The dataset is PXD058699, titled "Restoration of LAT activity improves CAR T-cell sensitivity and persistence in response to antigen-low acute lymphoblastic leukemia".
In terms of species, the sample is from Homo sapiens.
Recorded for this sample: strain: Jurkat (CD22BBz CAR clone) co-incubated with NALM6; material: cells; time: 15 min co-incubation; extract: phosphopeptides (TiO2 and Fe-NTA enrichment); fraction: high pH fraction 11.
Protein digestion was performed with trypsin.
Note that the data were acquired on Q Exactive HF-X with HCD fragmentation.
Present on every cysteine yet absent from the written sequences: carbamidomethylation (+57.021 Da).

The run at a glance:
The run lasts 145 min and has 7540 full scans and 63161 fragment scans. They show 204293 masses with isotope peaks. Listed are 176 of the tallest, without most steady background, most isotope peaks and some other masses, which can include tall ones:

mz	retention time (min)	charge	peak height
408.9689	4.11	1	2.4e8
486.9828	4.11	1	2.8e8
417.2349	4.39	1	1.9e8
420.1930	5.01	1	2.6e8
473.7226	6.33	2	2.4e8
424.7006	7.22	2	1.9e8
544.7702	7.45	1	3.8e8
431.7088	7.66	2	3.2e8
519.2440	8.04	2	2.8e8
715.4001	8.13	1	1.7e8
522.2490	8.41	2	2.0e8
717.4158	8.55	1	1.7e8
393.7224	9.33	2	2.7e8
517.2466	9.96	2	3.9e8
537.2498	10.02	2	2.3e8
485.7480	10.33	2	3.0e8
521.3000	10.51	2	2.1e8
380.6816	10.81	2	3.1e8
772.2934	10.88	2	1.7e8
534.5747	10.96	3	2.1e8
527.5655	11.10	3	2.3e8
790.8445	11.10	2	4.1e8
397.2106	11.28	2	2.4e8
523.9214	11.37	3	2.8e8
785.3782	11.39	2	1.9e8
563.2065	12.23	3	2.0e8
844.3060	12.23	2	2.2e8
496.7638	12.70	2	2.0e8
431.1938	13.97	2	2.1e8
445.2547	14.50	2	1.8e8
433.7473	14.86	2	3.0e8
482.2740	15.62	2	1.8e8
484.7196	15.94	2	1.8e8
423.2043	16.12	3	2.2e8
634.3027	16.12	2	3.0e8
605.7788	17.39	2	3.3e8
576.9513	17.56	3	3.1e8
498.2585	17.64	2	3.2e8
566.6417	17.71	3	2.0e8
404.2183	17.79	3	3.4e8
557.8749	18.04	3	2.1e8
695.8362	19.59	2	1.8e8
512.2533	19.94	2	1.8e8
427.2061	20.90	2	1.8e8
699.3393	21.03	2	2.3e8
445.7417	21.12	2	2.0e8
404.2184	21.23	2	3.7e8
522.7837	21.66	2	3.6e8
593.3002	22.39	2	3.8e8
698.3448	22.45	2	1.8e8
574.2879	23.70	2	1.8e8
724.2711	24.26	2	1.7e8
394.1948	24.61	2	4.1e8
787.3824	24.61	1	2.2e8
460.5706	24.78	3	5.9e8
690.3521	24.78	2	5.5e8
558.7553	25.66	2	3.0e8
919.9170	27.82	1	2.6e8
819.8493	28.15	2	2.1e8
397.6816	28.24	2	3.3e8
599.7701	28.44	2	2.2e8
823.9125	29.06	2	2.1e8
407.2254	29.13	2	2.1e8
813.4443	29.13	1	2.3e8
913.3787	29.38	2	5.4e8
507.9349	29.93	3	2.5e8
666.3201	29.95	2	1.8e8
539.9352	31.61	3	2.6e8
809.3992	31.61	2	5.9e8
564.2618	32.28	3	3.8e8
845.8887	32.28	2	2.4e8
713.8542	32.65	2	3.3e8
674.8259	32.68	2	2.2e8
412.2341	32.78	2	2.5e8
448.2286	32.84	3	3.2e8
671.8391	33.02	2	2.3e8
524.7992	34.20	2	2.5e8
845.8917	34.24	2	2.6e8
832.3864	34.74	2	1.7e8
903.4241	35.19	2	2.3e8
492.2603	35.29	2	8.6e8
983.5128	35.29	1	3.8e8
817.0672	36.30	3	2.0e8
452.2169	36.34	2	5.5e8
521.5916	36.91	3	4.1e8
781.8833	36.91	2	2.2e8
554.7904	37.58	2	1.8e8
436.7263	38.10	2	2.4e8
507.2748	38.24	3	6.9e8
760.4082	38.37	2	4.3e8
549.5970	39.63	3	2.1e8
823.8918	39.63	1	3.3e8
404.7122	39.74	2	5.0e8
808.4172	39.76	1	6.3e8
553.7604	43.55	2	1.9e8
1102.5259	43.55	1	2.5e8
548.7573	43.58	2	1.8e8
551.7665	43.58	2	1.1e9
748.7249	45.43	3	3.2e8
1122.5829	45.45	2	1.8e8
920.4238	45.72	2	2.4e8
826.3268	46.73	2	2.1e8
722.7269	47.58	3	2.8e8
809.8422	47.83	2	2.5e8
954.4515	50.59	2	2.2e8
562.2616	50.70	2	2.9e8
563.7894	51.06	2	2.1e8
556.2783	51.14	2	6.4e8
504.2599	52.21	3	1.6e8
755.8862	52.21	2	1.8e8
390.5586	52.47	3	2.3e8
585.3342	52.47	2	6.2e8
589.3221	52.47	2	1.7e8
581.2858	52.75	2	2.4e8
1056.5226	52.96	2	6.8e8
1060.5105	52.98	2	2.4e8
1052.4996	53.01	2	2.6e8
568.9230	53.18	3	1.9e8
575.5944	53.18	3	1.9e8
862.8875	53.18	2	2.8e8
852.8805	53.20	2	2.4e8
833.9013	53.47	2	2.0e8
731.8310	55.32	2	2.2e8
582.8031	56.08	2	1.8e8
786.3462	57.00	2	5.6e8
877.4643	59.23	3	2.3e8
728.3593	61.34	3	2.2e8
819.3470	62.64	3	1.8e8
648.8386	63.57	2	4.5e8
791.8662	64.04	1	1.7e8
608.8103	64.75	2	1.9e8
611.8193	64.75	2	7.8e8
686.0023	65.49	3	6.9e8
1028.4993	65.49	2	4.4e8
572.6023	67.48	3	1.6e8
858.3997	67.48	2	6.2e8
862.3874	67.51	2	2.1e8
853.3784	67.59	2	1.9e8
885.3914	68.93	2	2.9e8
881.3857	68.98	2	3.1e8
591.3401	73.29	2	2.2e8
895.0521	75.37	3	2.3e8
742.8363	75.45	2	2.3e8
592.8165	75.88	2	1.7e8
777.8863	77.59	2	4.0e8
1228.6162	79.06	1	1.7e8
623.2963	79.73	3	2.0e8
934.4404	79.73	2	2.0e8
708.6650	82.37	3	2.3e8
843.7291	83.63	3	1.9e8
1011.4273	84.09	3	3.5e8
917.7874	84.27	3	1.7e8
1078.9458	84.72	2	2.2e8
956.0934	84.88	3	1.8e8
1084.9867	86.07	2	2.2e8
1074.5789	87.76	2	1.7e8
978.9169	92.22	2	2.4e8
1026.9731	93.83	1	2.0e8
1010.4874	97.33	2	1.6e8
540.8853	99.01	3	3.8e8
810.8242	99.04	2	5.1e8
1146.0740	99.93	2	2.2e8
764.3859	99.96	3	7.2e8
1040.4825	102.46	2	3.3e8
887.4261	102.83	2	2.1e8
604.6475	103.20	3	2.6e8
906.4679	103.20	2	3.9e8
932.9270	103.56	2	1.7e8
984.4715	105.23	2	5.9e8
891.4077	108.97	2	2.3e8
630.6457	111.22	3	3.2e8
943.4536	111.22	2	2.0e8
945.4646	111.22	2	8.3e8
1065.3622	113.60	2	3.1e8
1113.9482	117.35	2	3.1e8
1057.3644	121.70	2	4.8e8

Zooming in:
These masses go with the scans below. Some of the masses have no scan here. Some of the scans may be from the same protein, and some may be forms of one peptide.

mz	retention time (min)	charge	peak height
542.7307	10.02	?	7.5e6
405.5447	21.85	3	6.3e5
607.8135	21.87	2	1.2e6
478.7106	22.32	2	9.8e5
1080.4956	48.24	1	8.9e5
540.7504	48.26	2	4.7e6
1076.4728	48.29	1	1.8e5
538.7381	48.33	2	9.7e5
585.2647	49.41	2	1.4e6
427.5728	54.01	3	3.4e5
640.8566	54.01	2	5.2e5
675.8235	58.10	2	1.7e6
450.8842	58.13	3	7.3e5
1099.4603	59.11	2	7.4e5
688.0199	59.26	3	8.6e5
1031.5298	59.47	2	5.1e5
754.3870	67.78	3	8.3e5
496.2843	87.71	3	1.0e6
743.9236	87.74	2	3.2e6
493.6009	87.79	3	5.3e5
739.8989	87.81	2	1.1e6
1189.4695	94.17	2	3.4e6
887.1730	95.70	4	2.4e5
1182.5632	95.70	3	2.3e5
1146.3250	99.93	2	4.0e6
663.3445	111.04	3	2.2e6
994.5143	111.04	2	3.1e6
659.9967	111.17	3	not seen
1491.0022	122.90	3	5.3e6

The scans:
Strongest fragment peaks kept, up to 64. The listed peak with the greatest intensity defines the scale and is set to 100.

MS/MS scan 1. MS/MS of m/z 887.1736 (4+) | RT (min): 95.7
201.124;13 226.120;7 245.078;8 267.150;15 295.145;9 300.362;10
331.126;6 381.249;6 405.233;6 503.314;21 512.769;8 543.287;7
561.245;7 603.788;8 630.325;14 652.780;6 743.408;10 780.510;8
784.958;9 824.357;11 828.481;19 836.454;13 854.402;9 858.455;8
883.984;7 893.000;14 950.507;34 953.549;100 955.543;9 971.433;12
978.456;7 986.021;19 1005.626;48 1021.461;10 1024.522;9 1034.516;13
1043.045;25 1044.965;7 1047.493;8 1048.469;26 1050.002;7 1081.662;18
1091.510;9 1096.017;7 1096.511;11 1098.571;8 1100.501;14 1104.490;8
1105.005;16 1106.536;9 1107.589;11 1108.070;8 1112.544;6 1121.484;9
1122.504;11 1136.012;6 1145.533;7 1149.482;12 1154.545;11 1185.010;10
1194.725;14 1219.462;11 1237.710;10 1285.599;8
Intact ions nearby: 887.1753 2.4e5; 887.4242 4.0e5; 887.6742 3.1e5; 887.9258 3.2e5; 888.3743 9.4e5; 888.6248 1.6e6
Ion assignments:
mz,ion
543.287,y5
630.325,y6 +S
743.408,y7 +I
953.549,y9 +PL
1194.725,y11 +LK
784.958,y15^2
828.481,y16^2 +S
893.000,y17^2 +E
950.507,y18^2 +D
986.021,y19^2 +A
1043.045,y20^2 +N
201.124,b2 +IS
1219.462,b10
883.984,y17-H2O^2
1034.516,y20-NH3^2
1098.571,y21-H2O^2
1121.484,b10-H3PO4
561.245,b10-H3PO4^2
245.078,int. DE
331.126,int. SEN
Rank 1: ISENYS[Phospho]DKSDIENADESSSSILKPLISPAAER (confidence 45%) / ISENYSDKS[Phospho]DIENADESSSSILKPLISPAAER (confidence 35%) / anything else (confidence 20%)
Protein: Electrogenic sodium bicarbonate cotransporter 1 (SLC4A4, Q9Y6R1)

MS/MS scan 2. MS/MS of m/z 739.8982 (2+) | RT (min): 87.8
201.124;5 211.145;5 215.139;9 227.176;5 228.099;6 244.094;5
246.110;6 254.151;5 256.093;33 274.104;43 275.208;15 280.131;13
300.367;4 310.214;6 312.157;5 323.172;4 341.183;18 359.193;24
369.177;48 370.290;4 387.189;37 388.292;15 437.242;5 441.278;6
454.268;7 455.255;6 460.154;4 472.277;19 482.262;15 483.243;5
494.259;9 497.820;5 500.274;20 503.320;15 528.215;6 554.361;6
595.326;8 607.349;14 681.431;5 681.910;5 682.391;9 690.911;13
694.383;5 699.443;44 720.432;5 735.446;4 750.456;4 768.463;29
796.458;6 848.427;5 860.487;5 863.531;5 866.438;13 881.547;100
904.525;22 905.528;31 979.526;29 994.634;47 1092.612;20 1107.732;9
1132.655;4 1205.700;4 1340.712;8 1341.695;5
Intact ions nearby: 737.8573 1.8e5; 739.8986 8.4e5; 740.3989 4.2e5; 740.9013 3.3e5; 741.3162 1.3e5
Ion assignments:
mz,ion
388.292,y3 +KIK
866.438,y7
979.526,y8 +L
1092.612,y9 +I
201.124,b2 +SL
387.189,b4 +AD
500.274,b5 +I
768.463,y7-H3PO4
848.427,y7-H2O
881.547,y8-H3PO4
441.278,y8-H3PO4^2
994.634,y9-H3PO4
497.820,y9-H3PO4^2
254.151,b3-H2O
369.177,b4-H2O
482.262,b5-H2O
359.193,a4
472.277,a5
690.911,p-H3PO4^2
227.176,int. IL
Rank 1: SLADILDPS[Phospho]VKIK (confidence 90%)
Protein: Protein Shroom2 (SHROOM2, Q13796)

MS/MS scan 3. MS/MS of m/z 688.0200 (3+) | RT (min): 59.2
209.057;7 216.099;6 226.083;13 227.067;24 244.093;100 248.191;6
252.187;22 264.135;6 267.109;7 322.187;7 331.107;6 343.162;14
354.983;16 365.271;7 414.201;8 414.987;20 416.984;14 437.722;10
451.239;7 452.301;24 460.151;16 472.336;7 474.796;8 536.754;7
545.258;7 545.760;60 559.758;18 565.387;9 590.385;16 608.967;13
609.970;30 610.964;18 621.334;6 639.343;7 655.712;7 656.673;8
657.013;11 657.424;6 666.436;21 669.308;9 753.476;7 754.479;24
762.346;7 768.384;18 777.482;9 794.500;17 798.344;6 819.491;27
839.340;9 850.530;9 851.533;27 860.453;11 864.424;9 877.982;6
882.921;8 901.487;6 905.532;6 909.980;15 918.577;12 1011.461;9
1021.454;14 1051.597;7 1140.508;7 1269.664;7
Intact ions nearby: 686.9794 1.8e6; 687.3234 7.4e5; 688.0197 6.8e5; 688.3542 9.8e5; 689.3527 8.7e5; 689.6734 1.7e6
Ion assignments:
mz,ion
252.187,y2 +TK[Label:2H(4)]
365.271,y3 +I
452.301,y4 +S
565.387,y5 +I
666.436,y6 +T
794.500,y7 +Q
1051.597,y9 +EQ
1269.664,y11 +AM[Oxidation]
768.384,y13^2 +HE
860.453,y15^2 +AI
909.980,y16^2 +V
244.093,b2 +DQ
343.162,b3 +V
414.201,b4 +A
864.424,b8
1011.461,b9 +M[Oxidation]
1140.508,b10 +E
905.532,y8-NH3
877.982,y16-CH4SO^2
226.083,b2-H2O
227.067,b2-NH3
216.099,a2
267.109,int. HE
322.187,int. AIH
Rank 1: DQVAIHEAM[Oxidation]EQQTISITK[Label:2H(4)] (confidence 99%)
Protein: DNA replication licensing factor MCM6 (MCM6, Q14566)

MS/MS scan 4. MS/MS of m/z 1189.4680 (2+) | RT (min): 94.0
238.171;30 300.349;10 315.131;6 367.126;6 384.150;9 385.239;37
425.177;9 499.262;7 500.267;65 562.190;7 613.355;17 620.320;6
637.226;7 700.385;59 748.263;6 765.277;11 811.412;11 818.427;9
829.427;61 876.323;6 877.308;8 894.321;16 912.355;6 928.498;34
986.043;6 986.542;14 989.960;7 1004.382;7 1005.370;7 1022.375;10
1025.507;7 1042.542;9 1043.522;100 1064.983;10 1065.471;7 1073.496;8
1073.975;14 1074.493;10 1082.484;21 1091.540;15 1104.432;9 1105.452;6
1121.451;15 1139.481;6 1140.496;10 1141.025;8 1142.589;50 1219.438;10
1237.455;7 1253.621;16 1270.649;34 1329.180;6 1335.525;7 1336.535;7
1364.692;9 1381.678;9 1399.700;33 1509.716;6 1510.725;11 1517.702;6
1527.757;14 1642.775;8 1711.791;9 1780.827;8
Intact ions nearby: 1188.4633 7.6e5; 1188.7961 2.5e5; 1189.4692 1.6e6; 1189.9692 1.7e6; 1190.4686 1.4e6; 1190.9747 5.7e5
Ion assignments:
mz,ion
238.171,y2 +SK[Label:2H(4)]
385.239,y3 +F
500.267,y4 +D
613.355,y5 +I
700.385,y6 +S
829.427,y7 +E
928.498,y8 +V
1043.522,y9 +D
1142.589,y10 +V
1270.649,y11 +Q
1399.700,y12 +E
1527.757,y13 +Q
1642.775,y14 +D
315.131,b3 +GQE
811.412,y7-H2O
1025.507,y9-H2O
1253.621,y11-NH3
1381.678,y12-H2O
1510.725,y13-NH3
1711.791,y15-H2O
384.150,b4-H3PO4
1237.455,b11-H3PO4
Rank 1: GQES[Phospho]S[Phospho]SDQEQVDVESIDFSK[Label:2H(4)] (confidence 60%) / GQES[Phospho]SS[Phospho]DQEQVDVESIDFSK[Label:2H(4)] (confidence 30%) / GQESS[Phospho]S[Phospho]DQEQVDVESIDFSK[Label:2H(4)] (confidence 10%)
Protein: Chromosome alignment-maintaining phosphoprotein 1 (CHAMP1, Q96JM3)

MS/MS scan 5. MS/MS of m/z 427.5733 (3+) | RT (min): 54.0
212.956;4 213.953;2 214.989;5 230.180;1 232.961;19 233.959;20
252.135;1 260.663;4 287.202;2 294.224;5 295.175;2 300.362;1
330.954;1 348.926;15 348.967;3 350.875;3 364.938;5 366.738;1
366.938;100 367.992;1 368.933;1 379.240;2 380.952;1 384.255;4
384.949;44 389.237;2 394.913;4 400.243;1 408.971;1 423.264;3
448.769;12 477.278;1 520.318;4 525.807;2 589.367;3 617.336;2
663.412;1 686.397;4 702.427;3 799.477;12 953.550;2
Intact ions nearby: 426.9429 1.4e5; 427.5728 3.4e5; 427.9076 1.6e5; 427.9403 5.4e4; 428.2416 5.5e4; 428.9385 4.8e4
Ion assignments:
mz,ion
294.224,y2 +IR[Label:13C(6)]
423.264,y3 +E
520.318,y4 +P
260.663,y4^2
230.180,b2 +K[Label:2H(4)]P
287.202,b3 +G
384.255,b4 +P
295.175,y5-H3PO4^2
702.427,y6-H3PO4
799.477,y7-H3PO4
400.243,y7-H3PO4^2
448.769,y8-H3PO4^2
953.550,y9-H3PO4
477.278,y9-H3PO4^2
525.807,y10-H3PO4^2
663.412,b7-H3PO4
394.913,p-H3PO4^3
252.135,int. PGP
Rank 1: K[Label:2H(4)]PGPPLS[Phospho]PEIR[Label:13C(6)] (confidence 99%)
Protein: Chromosome alignment-maintaining phosphoprotein 1 (CHAMP1, Q96JM3)

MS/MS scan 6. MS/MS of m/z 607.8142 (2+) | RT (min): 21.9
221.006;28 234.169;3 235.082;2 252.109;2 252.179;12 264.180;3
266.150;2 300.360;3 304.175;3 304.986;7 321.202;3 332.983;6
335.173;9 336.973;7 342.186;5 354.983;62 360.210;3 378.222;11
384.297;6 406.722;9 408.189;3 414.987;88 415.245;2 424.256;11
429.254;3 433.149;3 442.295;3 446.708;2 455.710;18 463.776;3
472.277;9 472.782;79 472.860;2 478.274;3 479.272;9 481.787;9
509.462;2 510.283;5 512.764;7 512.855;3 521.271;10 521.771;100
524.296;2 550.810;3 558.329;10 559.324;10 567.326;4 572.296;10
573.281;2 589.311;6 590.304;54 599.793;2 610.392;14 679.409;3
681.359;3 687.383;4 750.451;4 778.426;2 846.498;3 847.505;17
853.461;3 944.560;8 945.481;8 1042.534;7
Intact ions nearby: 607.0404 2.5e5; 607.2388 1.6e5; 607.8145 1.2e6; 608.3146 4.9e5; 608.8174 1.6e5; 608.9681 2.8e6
Ion assignments:
mz,ion
384.297,y3 +AR[Label:13C(6)]K[Label:2H(4)]
610.392,y5 +PE
945.481,y8 +PAS[Phospho]
1042.534,y9 +P
521.771,y9^2
679.409,y6-H3PO4
750.451,y7-H3PO4
847.505,y8-H3PO4
424.256,y8-H3PO4^2
944.560,y9-H3PO4
472.782,y9-H3PO4^2
512.764,y9-H2O^2
266.150,int. APP
433.149,int. PPAS[Phospho]
Rank 1: TAPPAS[Phospho]PEAR[Label:13C(6)]K[Label:2H(4)] (confidence 99%)
Protein: Chromosome alignment-maintaining phosphoprotein 1 (CHAMP1, Q96JM3)

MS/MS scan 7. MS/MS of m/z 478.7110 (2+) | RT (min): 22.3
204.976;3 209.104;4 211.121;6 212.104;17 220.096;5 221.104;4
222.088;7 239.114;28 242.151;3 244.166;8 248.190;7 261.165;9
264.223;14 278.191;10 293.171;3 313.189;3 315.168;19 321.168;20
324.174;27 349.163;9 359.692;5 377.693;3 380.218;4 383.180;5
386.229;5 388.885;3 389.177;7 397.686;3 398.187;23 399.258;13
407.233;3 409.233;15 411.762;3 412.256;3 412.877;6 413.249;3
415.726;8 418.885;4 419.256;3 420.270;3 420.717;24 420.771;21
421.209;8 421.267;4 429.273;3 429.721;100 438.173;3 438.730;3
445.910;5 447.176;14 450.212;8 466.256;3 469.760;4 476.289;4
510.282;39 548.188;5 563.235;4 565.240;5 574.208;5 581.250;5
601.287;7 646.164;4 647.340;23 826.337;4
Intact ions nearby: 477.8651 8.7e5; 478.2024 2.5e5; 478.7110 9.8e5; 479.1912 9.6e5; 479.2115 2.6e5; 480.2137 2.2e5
Ion assignments:
mz,ion
278.191,y2 +PR[Label:13C(6)]
409.233,y3 +M
510.282,y4 +T
647.340,y5 +H
324.174,y5^2
359.692,y6^2 +A
548.188,b5
261.165,y2-NH3
315.168,y5-H2O^2
212.104,b3-H3PO4
349.163,b4-H3PO4
450.212,b5-H3PO4
581.250,b6-H3PO4
429.721,p-H3PO4^2
209.104,int. AH
211.121,int. HT-CO
221.104,int. HT-H2O
239.114,int. HT
Rank 1: S[Phospho]AAHTMPR[Label:13C(6)] (confidence 99%)
Protein: Protein DBF4 homolog B (DBF4B, Q8NFT6)

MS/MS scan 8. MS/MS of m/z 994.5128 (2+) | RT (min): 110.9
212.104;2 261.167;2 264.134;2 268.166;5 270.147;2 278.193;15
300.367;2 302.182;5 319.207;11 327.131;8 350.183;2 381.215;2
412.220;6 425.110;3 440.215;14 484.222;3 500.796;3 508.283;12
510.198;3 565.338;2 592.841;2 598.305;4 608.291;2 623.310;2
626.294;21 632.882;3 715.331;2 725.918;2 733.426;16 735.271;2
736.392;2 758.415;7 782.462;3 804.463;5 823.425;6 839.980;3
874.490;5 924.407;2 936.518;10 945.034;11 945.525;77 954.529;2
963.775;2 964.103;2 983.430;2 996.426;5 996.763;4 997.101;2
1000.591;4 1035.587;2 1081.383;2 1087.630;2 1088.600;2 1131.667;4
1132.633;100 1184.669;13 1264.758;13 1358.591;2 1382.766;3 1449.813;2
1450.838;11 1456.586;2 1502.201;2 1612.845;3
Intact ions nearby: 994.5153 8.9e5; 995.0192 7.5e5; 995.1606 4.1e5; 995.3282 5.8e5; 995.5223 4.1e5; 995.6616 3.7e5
Ion assignments:
mz,ion
278.193,y2 +PR[Label:13C(6)]
508.283,y4 +TE
623.310,y5 +D
736.392,y6 +I
823.425,y7 +S
936.518,y8 +L
1035.587,y9 +V
1132.633,y10 +P
1264.758,y11 +K[Label:2H(4)]
632.882,y11^2
1450.838,y12 +W
725.918,y12^2
782.462,y13^2 +I
839.980,y14^2 +D
425.110,b4
261.167,y2-NH3
874.490,y15-H3PO4^2
212.104,b3-H3PO4
327.131,b4-H3PO4
440.215,b5-H3PO4
626.294,b6-H3PO4
758.415,b7-H3PO4
954.529,b9-H3PO4
1382.766,b13-H3PO4
1612.845,b15-H3PO4
945.525,p-H3PO4^2
319.207,int. WK[Label:2H(4)]
Rank 1: AAS[Phospho]DIWK[Label:2H(4)]PVLSIDTEPR[Label:13C(6)] (confidence 99%)
Protein: Chromosome alignment-maintaining phosphoprotein 1 (CHAMP1, Q96JM3)

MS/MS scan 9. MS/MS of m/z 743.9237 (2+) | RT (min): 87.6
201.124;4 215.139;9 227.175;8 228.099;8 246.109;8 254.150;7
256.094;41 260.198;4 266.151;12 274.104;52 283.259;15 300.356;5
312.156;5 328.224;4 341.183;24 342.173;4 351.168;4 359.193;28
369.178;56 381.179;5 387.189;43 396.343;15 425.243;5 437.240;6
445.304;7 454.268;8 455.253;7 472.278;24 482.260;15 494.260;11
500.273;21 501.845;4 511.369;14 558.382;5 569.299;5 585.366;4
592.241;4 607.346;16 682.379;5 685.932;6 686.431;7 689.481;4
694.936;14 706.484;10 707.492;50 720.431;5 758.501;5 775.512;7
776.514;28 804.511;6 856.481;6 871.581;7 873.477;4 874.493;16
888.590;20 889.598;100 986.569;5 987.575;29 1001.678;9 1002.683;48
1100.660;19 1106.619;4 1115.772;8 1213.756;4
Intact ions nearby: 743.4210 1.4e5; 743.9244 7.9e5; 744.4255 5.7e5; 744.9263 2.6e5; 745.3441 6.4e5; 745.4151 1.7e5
Relative to scan 2, this peptide measures about 8.05 Da heavier. Recurring here: scan 2's b2, b4 and b5. Moved by the same mass: that scan's y3 to 396.343, y7 to 874.493, y8 to 987.575, y9 to 1100.660.
Ion assignments:
mz,ion
396.343,y3 +K[Label:2H(4)]IK[Label:2H(4)]
874.493,y7
987.575,y8 +L
1100.660,y9 +I
201.124,b2 +SL
387.189,b4 +AD
500.273,b5 +I
776.514,y7-H3PO4
856.481,y7-H2O
889.598,y8-H3PO4
445.304,y8-H3PO4^2
1002.683,y9-H3PO4
501.845,y9-H3PO4^2
254.150,b3-H2O
369.178,b4-H2O
482.260,b5-H2O
359.193,a4
472.278,a5
694.936,p-H3PO4^2
227.175,int. IL
Rank 1: SLADILDPS[Phospho]VK[Label:2H(4)]IK[Label:2H(4)] (confidence 85%) / anything else (confidence 15%)
Protein: Protein Shroom2 (SHROOM2, Q13796)

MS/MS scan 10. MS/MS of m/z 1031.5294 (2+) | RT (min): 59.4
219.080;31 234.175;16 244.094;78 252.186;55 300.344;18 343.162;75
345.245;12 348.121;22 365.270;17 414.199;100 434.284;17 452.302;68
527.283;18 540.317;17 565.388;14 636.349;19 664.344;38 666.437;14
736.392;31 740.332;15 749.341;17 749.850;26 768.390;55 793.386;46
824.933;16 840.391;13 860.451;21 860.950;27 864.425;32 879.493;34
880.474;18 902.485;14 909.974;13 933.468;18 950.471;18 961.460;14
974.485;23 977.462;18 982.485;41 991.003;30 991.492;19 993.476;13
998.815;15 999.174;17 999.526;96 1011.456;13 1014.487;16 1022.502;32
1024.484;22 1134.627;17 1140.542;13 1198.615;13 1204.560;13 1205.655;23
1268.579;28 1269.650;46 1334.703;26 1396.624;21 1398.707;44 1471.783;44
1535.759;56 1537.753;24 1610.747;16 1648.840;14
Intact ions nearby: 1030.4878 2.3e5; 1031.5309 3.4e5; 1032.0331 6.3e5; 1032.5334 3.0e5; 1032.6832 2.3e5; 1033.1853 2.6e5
Same neutral mass as scan 3, at another charge and at about the same time. The peaks in common include scan 3's y3, y4, y5, y6, y11, y13^2, y15^2 and y16^2.
Ion assignments:
mz,ion
252.186,y2 +TK[Label:2H(4)]
365.270,y3 +I
452.302,y4 +S
565.388,y5 +I
666.437,y6 +T
1198.615,y10
1269.650,y11 +A
1398.707,y12 +E
1535.759,y13 +H
768.390,y13^2
1648.840,y14 +I
824.933,y14^2
860.451,y15^2 +A
909.974,y16^2 +V
244.094,b2 +DQ
343.162,b3 +V
414.199,b4 +A
527.283,b5 +I
664.344,b6 +H
793.386,b7 +E
864.425,b8 +A
1011.456,b9 +M[Oxidation]
1268.579,b11 +EQ
1396.624,b12 +Q
749.341,b13^2 +T
1610.747,b14 +I
234.175,y2-H2O
434.284,y4-H2O
1134.627,y10-CH4SO
1334.703,y12-CH4SO
736.392,y13-CH4SO^2
1204.560,b11-CH4SO
740.332,b13-H2O^2
840.391,b15-H2O^2
636.349,a6
999.526,p-CH4SO^2
219.080,int. AM[Oxidation]
348.121,int. EAM[Oxidation]
749.850,b13^2+i
860.950,y15^2+i
Rank 1: DQVAIHEAM[Oxidation]EQQTISITK[Label:2H(4)] (confidence 99%)
Protein: DNA replication licensing factor MCM6 (MCM6, Q14566)

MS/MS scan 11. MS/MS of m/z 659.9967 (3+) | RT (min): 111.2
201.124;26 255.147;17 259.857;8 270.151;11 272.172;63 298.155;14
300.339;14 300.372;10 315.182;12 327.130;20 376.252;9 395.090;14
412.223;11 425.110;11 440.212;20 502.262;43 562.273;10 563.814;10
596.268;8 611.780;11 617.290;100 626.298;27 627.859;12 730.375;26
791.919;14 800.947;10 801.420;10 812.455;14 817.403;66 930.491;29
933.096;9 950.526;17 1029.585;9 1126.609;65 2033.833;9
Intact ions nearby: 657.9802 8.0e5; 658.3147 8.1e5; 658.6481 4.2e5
Ion assignments:
mz,ion
272.172,y2 +PR
502.262,y4 +TE
617.290,y5 +D
730.375,y6 +I
817.403,y7 +S
930.491,y8 +L
1126.609,y10 +PV
563.814,y10^2
627.859,y11^2 +K
425.110,b4
255.147,y2-NH3
327.130,b4-H3PO4
440.212,b5-H3PO4
626.298,b6-H3PO4
201.124,int. LS
315.182,int. WK
Rank 1: AAS[Phospho]DIWKPVLSIDTEPR (confidence 99%)
Protein: Chromosome alignment-maintaining phosphoprotein 1 (CHAMP1, Q96JM3)

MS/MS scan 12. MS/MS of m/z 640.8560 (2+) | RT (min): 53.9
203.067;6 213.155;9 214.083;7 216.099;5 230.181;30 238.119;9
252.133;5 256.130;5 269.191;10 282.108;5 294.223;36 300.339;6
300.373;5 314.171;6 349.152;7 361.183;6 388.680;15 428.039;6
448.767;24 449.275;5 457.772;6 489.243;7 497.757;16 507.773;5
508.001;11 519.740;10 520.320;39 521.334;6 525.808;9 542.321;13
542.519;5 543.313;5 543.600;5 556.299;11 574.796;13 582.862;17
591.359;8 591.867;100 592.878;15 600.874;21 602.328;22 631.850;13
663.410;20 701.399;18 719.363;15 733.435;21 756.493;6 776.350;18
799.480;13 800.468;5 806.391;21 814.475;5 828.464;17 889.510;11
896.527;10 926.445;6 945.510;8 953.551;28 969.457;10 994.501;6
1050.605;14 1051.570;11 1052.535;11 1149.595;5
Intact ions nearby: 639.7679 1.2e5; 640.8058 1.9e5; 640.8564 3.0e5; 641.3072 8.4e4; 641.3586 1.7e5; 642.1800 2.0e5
Same neutral mass as scan 5, at another charge and at about the same time. Shared peaks include scan 5's b2, y2 and y4.
Ion assignments:
mz,ion
294.223,y2 +IR[Label:13C(6)]
520.320,y4 +PE
994.501,y8
497.757,y8^2
574.796,y10^2 +PG
230.181,b2 +K[Label:2H(4)]P
799.480,y7-H3PO4
896.527,y8-H3PO4
448.767,y8-H3PO4^2
489.243,y8-NH3^2
953.551,y9-H3PO4
1050.605,y10-H3PO4
525.808,y10-H3PO4^2
213.155,b2-NH3
269.191,b3-H2O
663.410,b7-H3PO4
889.510,b9-H3PO4
591.867,p-H3PO4^2
631.850,p-H2O^2
252.133,int. PGP
Rank 1: K[Label:2H(4)]PGPPLS[Phospho]PEIR[Label:13C(6)] (confidence 99%)
Protein: Chromosome alignment-maintaining phosphoprotein 1 (CHAMP1, Q96JM3)

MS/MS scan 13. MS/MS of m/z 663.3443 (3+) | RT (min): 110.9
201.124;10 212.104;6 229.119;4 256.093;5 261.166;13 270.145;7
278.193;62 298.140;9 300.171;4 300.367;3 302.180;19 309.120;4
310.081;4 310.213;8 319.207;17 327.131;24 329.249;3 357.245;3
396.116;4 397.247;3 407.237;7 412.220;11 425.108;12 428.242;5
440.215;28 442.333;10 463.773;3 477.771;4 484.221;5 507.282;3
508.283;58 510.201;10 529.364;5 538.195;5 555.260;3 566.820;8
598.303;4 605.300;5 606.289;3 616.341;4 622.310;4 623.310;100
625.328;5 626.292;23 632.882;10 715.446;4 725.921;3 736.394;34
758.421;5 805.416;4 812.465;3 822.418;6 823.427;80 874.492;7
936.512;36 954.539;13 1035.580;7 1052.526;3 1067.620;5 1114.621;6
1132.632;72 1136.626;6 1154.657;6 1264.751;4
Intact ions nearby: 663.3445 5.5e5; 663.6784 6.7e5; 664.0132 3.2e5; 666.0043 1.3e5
The same neutral mass as scan 8, in a different charge state and at about the same time. Shared peaks include that scan's y6, y7, y8, y9, y10, y11, y11^2 and y12^2.
Ion assignments:
mz,ion
278.193,y2 +PR[Label:13C(6)]
407.237,y3 +E
508.283,y4 +T
623.310,y5 +D
736.394,y6 +I
823.427,y7 +S
412.220,y7^2
936.512,y8 +L
1035.580,y9 +V
1132.632,y10 +P
566.820,y10^2
1264.751,y11 +K[Label:2H(4)]
632.882,y11^2
725.921,y12^2 +W
310.081,b3 +AAS[Phospho]
425.108,b4 +D
538.195,b5 +I
261.166,y2-NH3
605.300,y5-H2O
606.289,y5-NH3
805.416,y7-H2O
1114.621,y10-H2O
874.492,y15-H3PO4^2
212.104,b3-H3PO4
327.131,b4-H3PO4
440.215,b5-H3PO4
626.292,b6-H3PO4
758.421,b7-H3PO4
428.242,b8-H3PO4^2
954.539,b9-H3PO4
477.771,b9-H3PO4^2
1067.620,b10-H3PO4
1154.657,b11-H3PO4
510.201,a5
201.124,int. LS
229.119,int. DI
300.171,int. IW
310.213,int. PVL
319.207,int. WK[Label:2H(4)]
329.249,int. K[Label:2H(4)]PV
396.116,int. S[Phospho]DI
397.247,int. PVLS
442.333,int. K[Label:2H(4)]PVL
Rank 1: AAS[Phospho]DIWK[Label:2H(4)]PVLSIDTEPR[Label:13C(6)] (confidence 99%)
Protein: Chromosome alignment-maintaining phosphoprotein 1 (CHAMP1, Q96JM3)

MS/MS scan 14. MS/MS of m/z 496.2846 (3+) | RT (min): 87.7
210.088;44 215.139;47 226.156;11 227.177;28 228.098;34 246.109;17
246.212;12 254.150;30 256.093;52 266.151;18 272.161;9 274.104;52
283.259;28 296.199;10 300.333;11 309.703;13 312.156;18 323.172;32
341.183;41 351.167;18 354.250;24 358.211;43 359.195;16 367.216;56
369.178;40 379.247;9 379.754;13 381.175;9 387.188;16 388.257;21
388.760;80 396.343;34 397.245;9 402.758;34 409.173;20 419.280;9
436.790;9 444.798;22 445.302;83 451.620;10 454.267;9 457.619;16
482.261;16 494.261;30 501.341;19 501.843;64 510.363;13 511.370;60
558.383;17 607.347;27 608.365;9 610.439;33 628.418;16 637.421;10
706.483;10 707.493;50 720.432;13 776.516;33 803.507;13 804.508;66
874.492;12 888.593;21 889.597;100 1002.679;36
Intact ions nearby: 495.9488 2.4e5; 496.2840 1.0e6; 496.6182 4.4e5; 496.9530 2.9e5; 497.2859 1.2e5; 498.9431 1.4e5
Same neutral mass as scan 9, in a different charge state and at about the same time. Shared peaks include scan 9's b4, y3 and y7.
Ion assignments:
mz,ion
396.343,y3 +K[Label:2H(4)]IK[Label:2H(4)]
874.492,y7
272.161,b3 +SLA
387.188,b4 +D
246.212,y2-H2O
776.516,y7-H3PO4
388.760,y7-H3PO4^2
889.597,y8-H3PO4
445.302,y8-H3PO4^2
1002.679,y9-H3PO4
501.843,y9-H3PO4^2
254.150,b3-H2O
369.178,b4-H2O
482.261,b5-H2O
359.195,a4
Rank 1: SLADILDPS[Phospho]VK[Label:2H(4)]IK[Label:2H(4)] (confidence 85%) / anything else (confidence 15%)
Protein: Protein Shroom2 (SHROOM2, Q13796)

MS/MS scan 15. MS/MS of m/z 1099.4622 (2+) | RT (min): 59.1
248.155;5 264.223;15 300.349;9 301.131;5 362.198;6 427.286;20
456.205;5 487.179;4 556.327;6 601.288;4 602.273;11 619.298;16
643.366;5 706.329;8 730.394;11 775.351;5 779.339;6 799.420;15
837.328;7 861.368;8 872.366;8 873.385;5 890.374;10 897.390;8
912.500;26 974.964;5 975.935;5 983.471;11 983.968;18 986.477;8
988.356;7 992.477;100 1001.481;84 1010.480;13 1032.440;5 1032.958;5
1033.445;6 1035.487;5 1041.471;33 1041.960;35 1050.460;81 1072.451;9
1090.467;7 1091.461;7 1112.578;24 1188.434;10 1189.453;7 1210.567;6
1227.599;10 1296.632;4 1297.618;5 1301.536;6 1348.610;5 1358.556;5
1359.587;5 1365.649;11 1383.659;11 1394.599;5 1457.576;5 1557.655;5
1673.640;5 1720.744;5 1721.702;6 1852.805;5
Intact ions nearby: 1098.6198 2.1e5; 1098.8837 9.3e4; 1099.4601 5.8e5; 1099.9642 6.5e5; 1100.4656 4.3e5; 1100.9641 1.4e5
Ion assignments:
mz,ion
264.223,y2 +IK[Label:2H(4)]
427.286,y3 +Y
556.327,y4 +E
643.366,y5 +S
730.394,y6 +S
897.390,y7 +S[Phospho]
1010.480,y8 +L
1210.567,y10 +AE
248.155,b2 +K[Label:2H(4)]D
362.198,b3 +N
619.298,b5 +QE
706.329,b6 +S
988.356,b8 +S[Phospho]D
1188.434,b10 +AE
1301.536,b11 +L
799.420,y7-H3PO4
912.500,y8-H3PO4
992.477,y8-H2O
1112.578,y10-H3PO4
1227.599,y11-H3PO4
1394.599,y12-H3PO4
1852.805,y16-H3PO4
601.288,b5-H2O
602.273,b5-NH3
775.351,b7-H3PO4
890.374,b8-H3PO4
1457.576,b13-H3PO4
1673.640,b15-H3PO4
837.328,b15-H3PO4^2
1050.460,p-H3PO4^2
1090.467,p-H2O^2
487.179,int. DNQE
Rank 1: K[Label:2H(4)]DNQESS[Phospho]DAELS[Phospho]SSEYIK[Label:2H(4)] (confidence 75%) / K[Label:2H(4)]DNQESS[Phospho]DAELSS[Phospho]SEYIK[Label:2H(4)] (confidence 20%)
Protein: Chromosome alignment-maintaining phosphoprotein 1 (CHAMP1, Q96JM3)

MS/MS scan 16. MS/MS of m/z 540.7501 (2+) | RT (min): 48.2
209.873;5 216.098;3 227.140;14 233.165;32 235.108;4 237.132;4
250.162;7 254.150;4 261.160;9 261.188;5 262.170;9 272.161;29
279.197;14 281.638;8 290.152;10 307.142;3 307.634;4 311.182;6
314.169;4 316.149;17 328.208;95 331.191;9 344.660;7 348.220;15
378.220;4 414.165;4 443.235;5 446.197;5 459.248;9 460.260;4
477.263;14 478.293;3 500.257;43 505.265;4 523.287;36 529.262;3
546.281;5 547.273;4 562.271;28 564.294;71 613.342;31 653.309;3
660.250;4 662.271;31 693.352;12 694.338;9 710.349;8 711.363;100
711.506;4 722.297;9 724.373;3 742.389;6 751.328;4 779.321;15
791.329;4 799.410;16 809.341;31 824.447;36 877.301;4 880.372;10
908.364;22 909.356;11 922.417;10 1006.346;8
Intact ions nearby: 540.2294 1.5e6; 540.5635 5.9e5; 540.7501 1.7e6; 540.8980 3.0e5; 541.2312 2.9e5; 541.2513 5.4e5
Ion assignments:
mz,ion
279.197,y2 +QK[Label:2H(4)]
446.197,y3 +S[Phospho]
662.271,y5 +SE
809.341,y6 +F
922.417,y7 +L
272.161,b3 +SAL
261.188,y2-H2O
262.170,y2-NH3
348.220,y3-H3PO4
477.263,y4-H3PO4
564.294,y5-H3PO4
711.363,y6-H3PO4
791.329,y6-H2O
824.447,y7-H3PO4
254.150,b3-H2O
Rank 1: SALFSES[Phospho]QK[Label:2H(4)] (confidence 98%)
Protein: Chromosome alignment-maintaining phosphoprotein 1 (CHAMP1, Q96JM3)

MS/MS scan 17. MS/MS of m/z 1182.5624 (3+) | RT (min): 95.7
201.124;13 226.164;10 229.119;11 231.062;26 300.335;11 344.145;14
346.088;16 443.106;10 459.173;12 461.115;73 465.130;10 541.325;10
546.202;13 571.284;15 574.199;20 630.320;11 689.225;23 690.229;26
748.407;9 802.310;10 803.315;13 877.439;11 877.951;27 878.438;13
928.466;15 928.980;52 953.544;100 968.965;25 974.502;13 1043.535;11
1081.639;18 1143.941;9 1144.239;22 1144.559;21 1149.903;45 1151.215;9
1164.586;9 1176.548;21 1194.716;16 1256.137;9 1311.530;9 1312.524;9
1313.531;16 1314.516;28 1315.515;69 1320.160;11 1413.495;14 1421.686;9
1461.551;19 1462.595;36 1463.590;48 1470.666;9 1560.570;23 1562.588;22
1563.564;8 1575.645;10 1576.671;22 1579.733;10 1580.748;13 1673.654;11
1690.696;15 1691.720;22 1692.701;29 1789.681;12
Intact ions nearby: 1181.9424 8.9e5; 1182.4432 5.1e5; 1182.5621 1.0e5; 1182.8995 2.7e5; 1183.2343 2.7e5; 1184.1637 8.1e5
Ion assignments:
mz,ion
630.320,y6
953.544,y9 +PLI
1081.639,y10 +K
541.325,y10^2
1194.716,y11 +L
201.124,b2 +IS
1575.645,b13
1256.137,y24-H3PO4^2
1320.160,y25-H3PO4^2
1314.516,b11-H2O
1315.515,b11-NH3
1149.903,p-H3PO4^3
1176.548,p-H2O^3
Rank 1: ISENYSDKS[Phospho]DIENADESSSSILKPLISPAAER (confidence 40%) / ISENYSDKSDIENADESSS[Phospho]SILKPLISPAAER (confidence 10%) / ISENYSDKSDIENADES[Phospho]SSSILKPLISPAAER (confidence 10%) / ISENYSDKSDIENADESSSS[Phospho]ILKPLISPAAER (confidence 10%) / anything else (confidence 30%)
Protein: Electrogenic sodium bicarbonate cotransporter 1 (SLC4A4, Q9Y6R1), if the peptide is right

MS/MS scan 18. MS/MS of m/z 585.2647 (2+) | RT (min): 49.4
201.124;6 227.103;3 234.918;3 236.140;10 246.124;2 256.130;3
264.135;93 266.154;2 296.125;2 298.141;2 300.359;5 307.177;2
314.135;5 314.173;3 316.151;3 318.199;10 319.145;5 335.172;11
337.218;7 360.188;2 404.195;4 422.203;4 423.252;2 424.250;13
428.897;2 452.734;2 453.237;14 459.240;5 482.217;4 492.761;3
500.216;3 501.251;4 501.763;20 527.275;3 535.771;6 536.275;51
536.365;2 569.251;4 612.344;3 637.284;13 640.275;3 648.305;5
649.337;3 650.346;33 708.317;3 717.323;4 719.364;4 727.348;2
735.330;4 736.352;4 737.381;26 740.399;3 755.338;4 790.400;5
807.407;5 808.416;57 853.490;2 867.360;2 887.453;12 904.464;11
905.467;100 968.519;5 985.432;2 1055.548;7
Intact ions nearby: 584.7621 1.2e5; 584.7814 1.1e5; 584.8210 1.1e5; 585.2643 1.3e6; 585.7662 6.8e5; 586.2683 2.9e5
Ion assignments:
mz,ion
337.218,y2 +WK[Label:2H(4)]
424.250,y3 +S
650.346,y5 +PE
737.381,y6 +S
808.416,y7 +A
905.467,y8 +P
453.237,y8^2
501.763,y9^2 +P
719.364,y6-H2O
360.188,y6-H2O^2
790.400,y7-H2O
887.453,y8-H2O
492.761,y9-H2O^2
264.135,b3-H3PO4
335.172,b4-H3PO4
422.203,b5-H3PO4
648.305,b7-H3PO4
735.330,b8-H3PO4
536.275,p-H3PO4^2
227.103,int. PE
256.130,int. PAS
296.125,int. SPE-H2O
314.135,int. SPE
500.216,int. PESW
Rank 1: S[Phospho]PPASPESWK[Label:2H(4)] (confidence 99%)
Protein: Chromosome alignment-maintaining phosphoprotein 1 (CHAMP1, Q96JM3)

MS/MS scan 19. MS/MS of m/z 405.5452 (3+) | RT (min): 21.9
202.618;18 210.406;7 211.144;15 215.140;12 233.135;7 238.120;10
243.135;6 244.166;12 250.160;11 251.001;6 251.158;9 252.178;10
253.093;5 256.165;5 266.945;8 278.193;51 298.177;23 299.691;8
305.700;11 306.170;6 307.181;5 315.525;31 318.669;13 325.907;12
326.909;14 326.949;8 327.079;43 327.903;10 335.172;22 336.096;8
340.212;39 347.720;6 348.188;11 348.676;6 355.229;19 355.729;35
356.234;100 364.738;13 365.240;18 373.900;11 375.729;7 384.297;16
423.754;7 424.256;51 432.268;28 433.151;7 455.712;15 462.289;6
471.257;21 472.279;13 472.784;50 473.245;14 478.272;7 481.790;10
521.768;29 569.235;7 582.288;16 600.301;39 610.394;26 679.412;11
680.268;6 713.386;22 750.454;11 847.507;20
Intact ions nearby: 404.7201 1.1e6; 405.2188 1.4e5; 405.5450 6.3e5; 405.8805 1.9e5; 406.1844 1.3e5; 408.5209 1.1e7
Same neutral mass as scan 6, at another charge and at about the same time. Recurring here: scan 6's y3, y5 and y9^2.
Ion assignments:
mz,ion
384.297,y3 +AR[Label:13C(6)]K[Label:2H(4)]
610.394,y5 +PE
305.700,y5^2
473.245,y8^2 +PAS[Phospho]
521.768,y9^2 +P
679.412,y6-H3PO4
340.212,y6-H3PO4^2
750.454,y7-H3PO4
375.729,y7-H3PO4^2
847.507,y8-H3PO4
424.256,y8-H3PO4^2
472.784,y9-H3PO4^2
336.096,int. PAS[Phospho]
433.151,int. PPAS[Phospho]
Rank 1: TAPPAS[Phospho]PEAR[Label:13C(6)]K[Label:2H(4)] (confidence 99%)
Protein: Chromosome alignment-maintaining phosphoprotein 1 (CHAMP1, Q96JM3)

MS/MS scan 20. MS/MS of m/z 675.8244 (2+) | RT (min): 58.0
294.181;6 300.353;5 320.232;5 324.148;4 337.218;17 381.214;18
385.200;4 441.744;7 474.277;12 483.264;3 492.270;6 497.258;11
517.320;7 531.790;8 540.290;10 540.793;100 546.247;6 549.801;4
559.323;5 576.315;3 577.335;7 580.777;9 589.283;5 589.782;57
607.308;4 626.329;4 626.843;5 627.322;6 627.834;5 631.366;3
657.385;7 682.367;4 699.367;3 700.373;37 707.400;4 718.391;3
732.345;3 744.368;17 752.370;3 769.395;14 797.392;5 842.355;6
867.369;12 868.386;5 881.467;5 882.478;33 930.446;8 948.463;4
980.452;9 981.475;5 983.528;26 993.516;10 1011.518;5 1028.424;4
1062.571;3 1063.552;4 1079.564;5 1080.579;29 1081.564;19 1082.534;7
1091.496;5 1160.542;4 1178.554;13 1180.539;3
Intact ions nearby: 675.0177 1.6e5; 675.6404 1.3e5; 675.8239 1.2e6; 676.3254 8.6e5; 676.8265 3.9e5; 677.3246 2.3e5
Ion assignments:
mz,ion
337.218,y2 +WK[Label:2H(4)]
474.277,y3 +H
700.373,y5 +PE
867.369,y6 +S[Phospho]
980.452,y7 +L
1178.554,y9 +PT
589.782,y9^2
682.367,y5-H2O
769.395,y6-H3PO4
385.200,y6-H3PO4^2
882.478,y7-H3PO4
441.744,y7-H3PO4^2
983.528,y8-H3PO4
492.270,y8-H3PO4^2
1080.579,y9-H3PO4
1160.542,y9-H2O
540.793,y9-H3PO4^2
580.777,y9-H2O^2
576.315,y10-H3PO4^2
324.148,int. HW
Rank 1: TAPTLS[Phospho]PEHWK[Label:2H(4)] (confidence 99%)
Protein: Chromosome alignment-maintaining phosphoprotein 1 (CHAMP1, Q96JM3)

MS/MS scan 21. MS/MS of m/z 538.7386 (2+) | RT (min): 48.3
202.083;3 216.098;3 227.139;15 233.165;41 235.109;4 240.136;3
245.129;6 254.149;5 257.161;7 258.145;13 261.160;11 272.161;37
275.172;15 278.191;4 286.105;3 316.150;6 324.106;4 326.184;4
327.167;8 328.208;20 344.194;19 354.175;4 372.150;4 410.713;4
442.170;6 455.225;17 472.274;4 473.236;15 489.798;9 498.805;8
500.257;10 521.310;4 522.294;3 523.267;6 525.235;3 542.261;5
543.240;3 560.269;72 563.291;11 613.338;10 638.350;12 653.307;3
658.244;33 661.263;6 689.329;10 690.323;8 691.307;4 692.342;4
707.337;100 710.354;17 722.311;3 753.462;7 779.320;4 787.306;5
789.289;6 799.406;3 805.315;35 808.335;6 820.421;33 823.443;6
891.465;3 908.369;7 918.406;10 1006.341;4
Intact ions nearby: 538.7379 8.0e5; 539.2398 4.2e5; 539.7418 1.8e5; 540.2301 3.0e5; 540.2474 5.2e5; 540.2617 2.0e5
Relative to scan 16, the neutral mass is about 4.02 Da lighter. Shared peaks include that scan's b3. Moved by the same mass: that scan's y2 to 275.172, y3 to 442.170, y5 to 658.244, y6 to 805.315, y7 to 918.406.
Ion assignments:
mz,ion
275.172,y2 +QK
442.170,y3 +S[Phospho]
658.244,y5 +SE
805.315,y6 +F
918.406,y7 +L
272.161,b3 +SAL
257.161,y2-H2O
258.145,y2-NH3
344.194,y3-H3PO4
473.236,y4-H3PO4
560.269,y5-H3PO4
707.337,y6-H3PO4
787.306,y6-H2O
354.175,y6-H3PO4^2
820.421,y7-H3PO4
410.713,y7-H3PO4^2
891.465,y8-H3PO4
254.149,b3-H2O
233.165,int. LF-CO
235.109,int. FS
261.160,int. LF
Rank 1: SALFSES[Phospho]QK (confidence 99%)
Protein: Chromosome alignment-maintaining phosphoprotein 1 (CHAMP1, Q96JM3)

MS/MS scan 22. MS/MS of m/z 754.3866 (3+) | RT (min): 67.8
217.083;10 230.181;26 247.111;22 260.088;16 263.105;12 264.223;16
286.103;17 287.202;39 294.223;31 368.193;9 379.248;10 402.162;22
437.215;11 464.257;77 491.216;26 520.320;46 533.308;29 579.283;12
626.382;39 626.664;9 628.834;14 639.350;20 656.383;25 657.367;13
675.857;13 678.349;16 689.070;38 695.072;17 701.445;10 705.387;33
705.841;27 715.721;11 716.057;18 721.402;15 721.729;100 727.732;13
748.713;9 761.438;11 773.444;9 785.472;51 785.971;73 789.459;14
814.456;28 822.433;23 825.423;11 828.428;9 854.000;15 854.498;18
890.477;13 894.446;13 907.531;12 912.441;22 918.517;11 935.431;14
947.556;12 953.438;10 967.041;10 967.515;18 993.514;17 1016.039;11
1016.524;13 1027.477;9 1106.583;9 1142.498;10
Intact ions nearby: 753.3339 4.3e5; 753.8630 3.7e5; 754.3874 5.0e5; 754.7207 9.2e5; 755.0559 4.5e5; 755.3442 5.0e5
Relative to scan 5, this peptide measures about 980.44 Da heavier. Shared peaks include that scan's b2, b3, y2 and y4.
Ion assignments:
mz,ion
294.223,y2 +LR[Label:13C(6)]
520.320,y4 +PE
912.441,y8
230.181,b2 +K[Label:2H(4)]P
287.202,b3 +G
907.531,b9
814.456,y8-H3PO4
628.834,y11-H3PO4^2
967.515,y18-H3PO4^2
1016.039,y19-H3PO4^2
761.438,b8-NH3
890.477,b9-NH3
626.382,b12-H3PO4^2
822.433,b16-H3PO4^2
721.729,p-H3PO4^3
748.713,p-NH3^3
Rank 1: K[Label:2H(4)]PGPPLSPEIR[Label:13C(6)]S[Phospho]PAGS[Phospho]PELR[Label:13C(6)] (confidence 75%) / anything else (confidence 25%)
Protein: Chromosome alignment-maintaining phosphoprotein 1 (CHAMP1, Q96JM3), if the peptide is right

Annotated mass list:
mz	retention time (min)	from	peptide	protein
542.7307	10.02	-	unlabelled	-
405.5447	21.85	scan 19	TAPPAS[Phospho]PEAR[Label:13C(6)]K[Label:2H(4)]	CHAMP1
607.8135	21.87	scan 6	TAPPAS[Phospho]PEAR[Label:13C(6)]K[Label:2H(4)]	CHAMP1
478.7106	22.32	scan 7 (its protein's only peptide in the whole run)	S[Phospho]AAHTMPR[Label:13C(6)]	DBF4B (rests on one peptide)
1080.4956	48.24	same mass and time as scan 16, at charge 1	SALFSES[Phospho]QK[Label:2H(4)]	CHAMP1
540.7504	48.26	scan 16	SALFSES[Phospho]QK[Label:2H(4)]	CHAMP1
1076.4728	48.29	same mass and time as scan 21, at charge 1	SALFSES[Phospho]QK	CHAMP1
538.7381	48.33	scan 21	SALFSES[Phospho]QK	CHAMP1
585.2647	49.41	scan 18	S[Phospho]PPASPESWK[Label:2H(4)]	CHAMP1
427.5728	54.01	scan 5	K[Label:2H(4)]PGPPLS[Phospho]PEIR[Label:13C(6)]	CHAMP1
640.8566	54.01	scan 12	K[Label:2H(4)]PGPPLS[Phospho]PEIR[Label:13C(6)]	CHAMP1
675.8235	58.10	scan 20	TAPTLS[Phospho]PEHWK[Label:2H(4)]	CHAMP1
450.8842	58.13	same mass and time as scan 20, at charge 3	TAPTLS[Phospho]PEHWK[Label:2H(4)]	CHAMP1
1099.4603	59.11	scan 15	K[Label:2H(4)]DNQESS[Phospho]DAELS[Phospho]SSEYIK[Label:2H(4)] (site uncertain)	CHAMP1
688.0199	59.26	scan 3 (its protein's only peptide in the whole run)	DQVAIHEAM[Oxidation]EQQTISITK[Label:2H(4)]	MCM6 (rests on one peptide)
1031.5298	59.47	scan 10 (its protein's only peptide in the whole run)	DQVAIHEAM[Oxidation]EQQTISITK[Label:2H(4)]	MCM6 (rests on one peptide)
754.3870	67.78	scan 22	K[Label:2H(4)]PGPPLSPEIR[Label:13C(6)]S[Phospho]PAGS[Phospho]PELR[Label:13C(6)] (uncertain)	CHAMP1, if the peptide is right
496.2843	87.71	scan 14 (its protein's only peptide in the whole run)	SLADILDPS[Phospho]VK[Label:2H(4)]IK[Label:2H(4)]	SHROOM2 (rests on one peptide)
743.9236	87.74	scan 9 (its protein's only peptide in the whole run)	SLADILDPS[Phospho]VK[Label:2H(4)]IK[Label:2H(4)]	SHROOM2 (rests on one peptide)
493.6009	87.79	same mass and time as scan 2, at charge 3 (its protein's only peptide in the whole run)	SLADILDPS[Phospho]VKIK	SHROOM2 (rests on one peptide)
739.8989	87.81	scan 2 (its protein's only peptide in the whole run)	SLADILDPS[Phospho]VKIK	SHROOM2 (rests on one peptide)
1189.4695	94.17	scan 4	GQES[Phospho]S[Phospho]SDQEQVDVESIDFSK[Label:2H(4)] (site uncertain)	CHAMP1
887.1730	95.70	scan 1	ISENYS[Phospho]DKSDIENADESSSSILKPLISPAAER (site uncertain)	SLC4A4
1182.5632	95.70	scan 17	ISENYSDKS[Phospho]DIENADESSSSILKPLISPAAER (only a guess)	SLC4A4, if the peptide is right
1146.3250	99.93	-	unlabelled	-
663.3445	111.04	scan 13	AAS[Phospho]DIWK[Label:2H(4)]PVLSIDTEPR[Label:13C(6)]	CHAMP1
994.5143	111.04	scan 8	AAS[Phospho]DIWK[Label:2H(4)]PVLSIDTEPR[Label:13C(6)]	CHAMP1
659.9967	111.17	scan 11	AAS[Phospho]DIWKPVLSIDTEPR	CHAMP1
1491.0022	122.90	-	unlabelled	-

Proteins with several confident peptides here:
- Scans 4, 5, 6, 8, 11, 12, 13, 15, 16, 18, 19, 20 and 21: 8 peptides of Chromosome alignment-maintaining phosphoprotein 1 (CHAMP1, Q96JM3). These scans cover residues 382-391, 400-410, 421-431, 510-526, 537-547, 566-574, 621-638 and 648-667 of its 812 residues. Scan 22 may belong here too.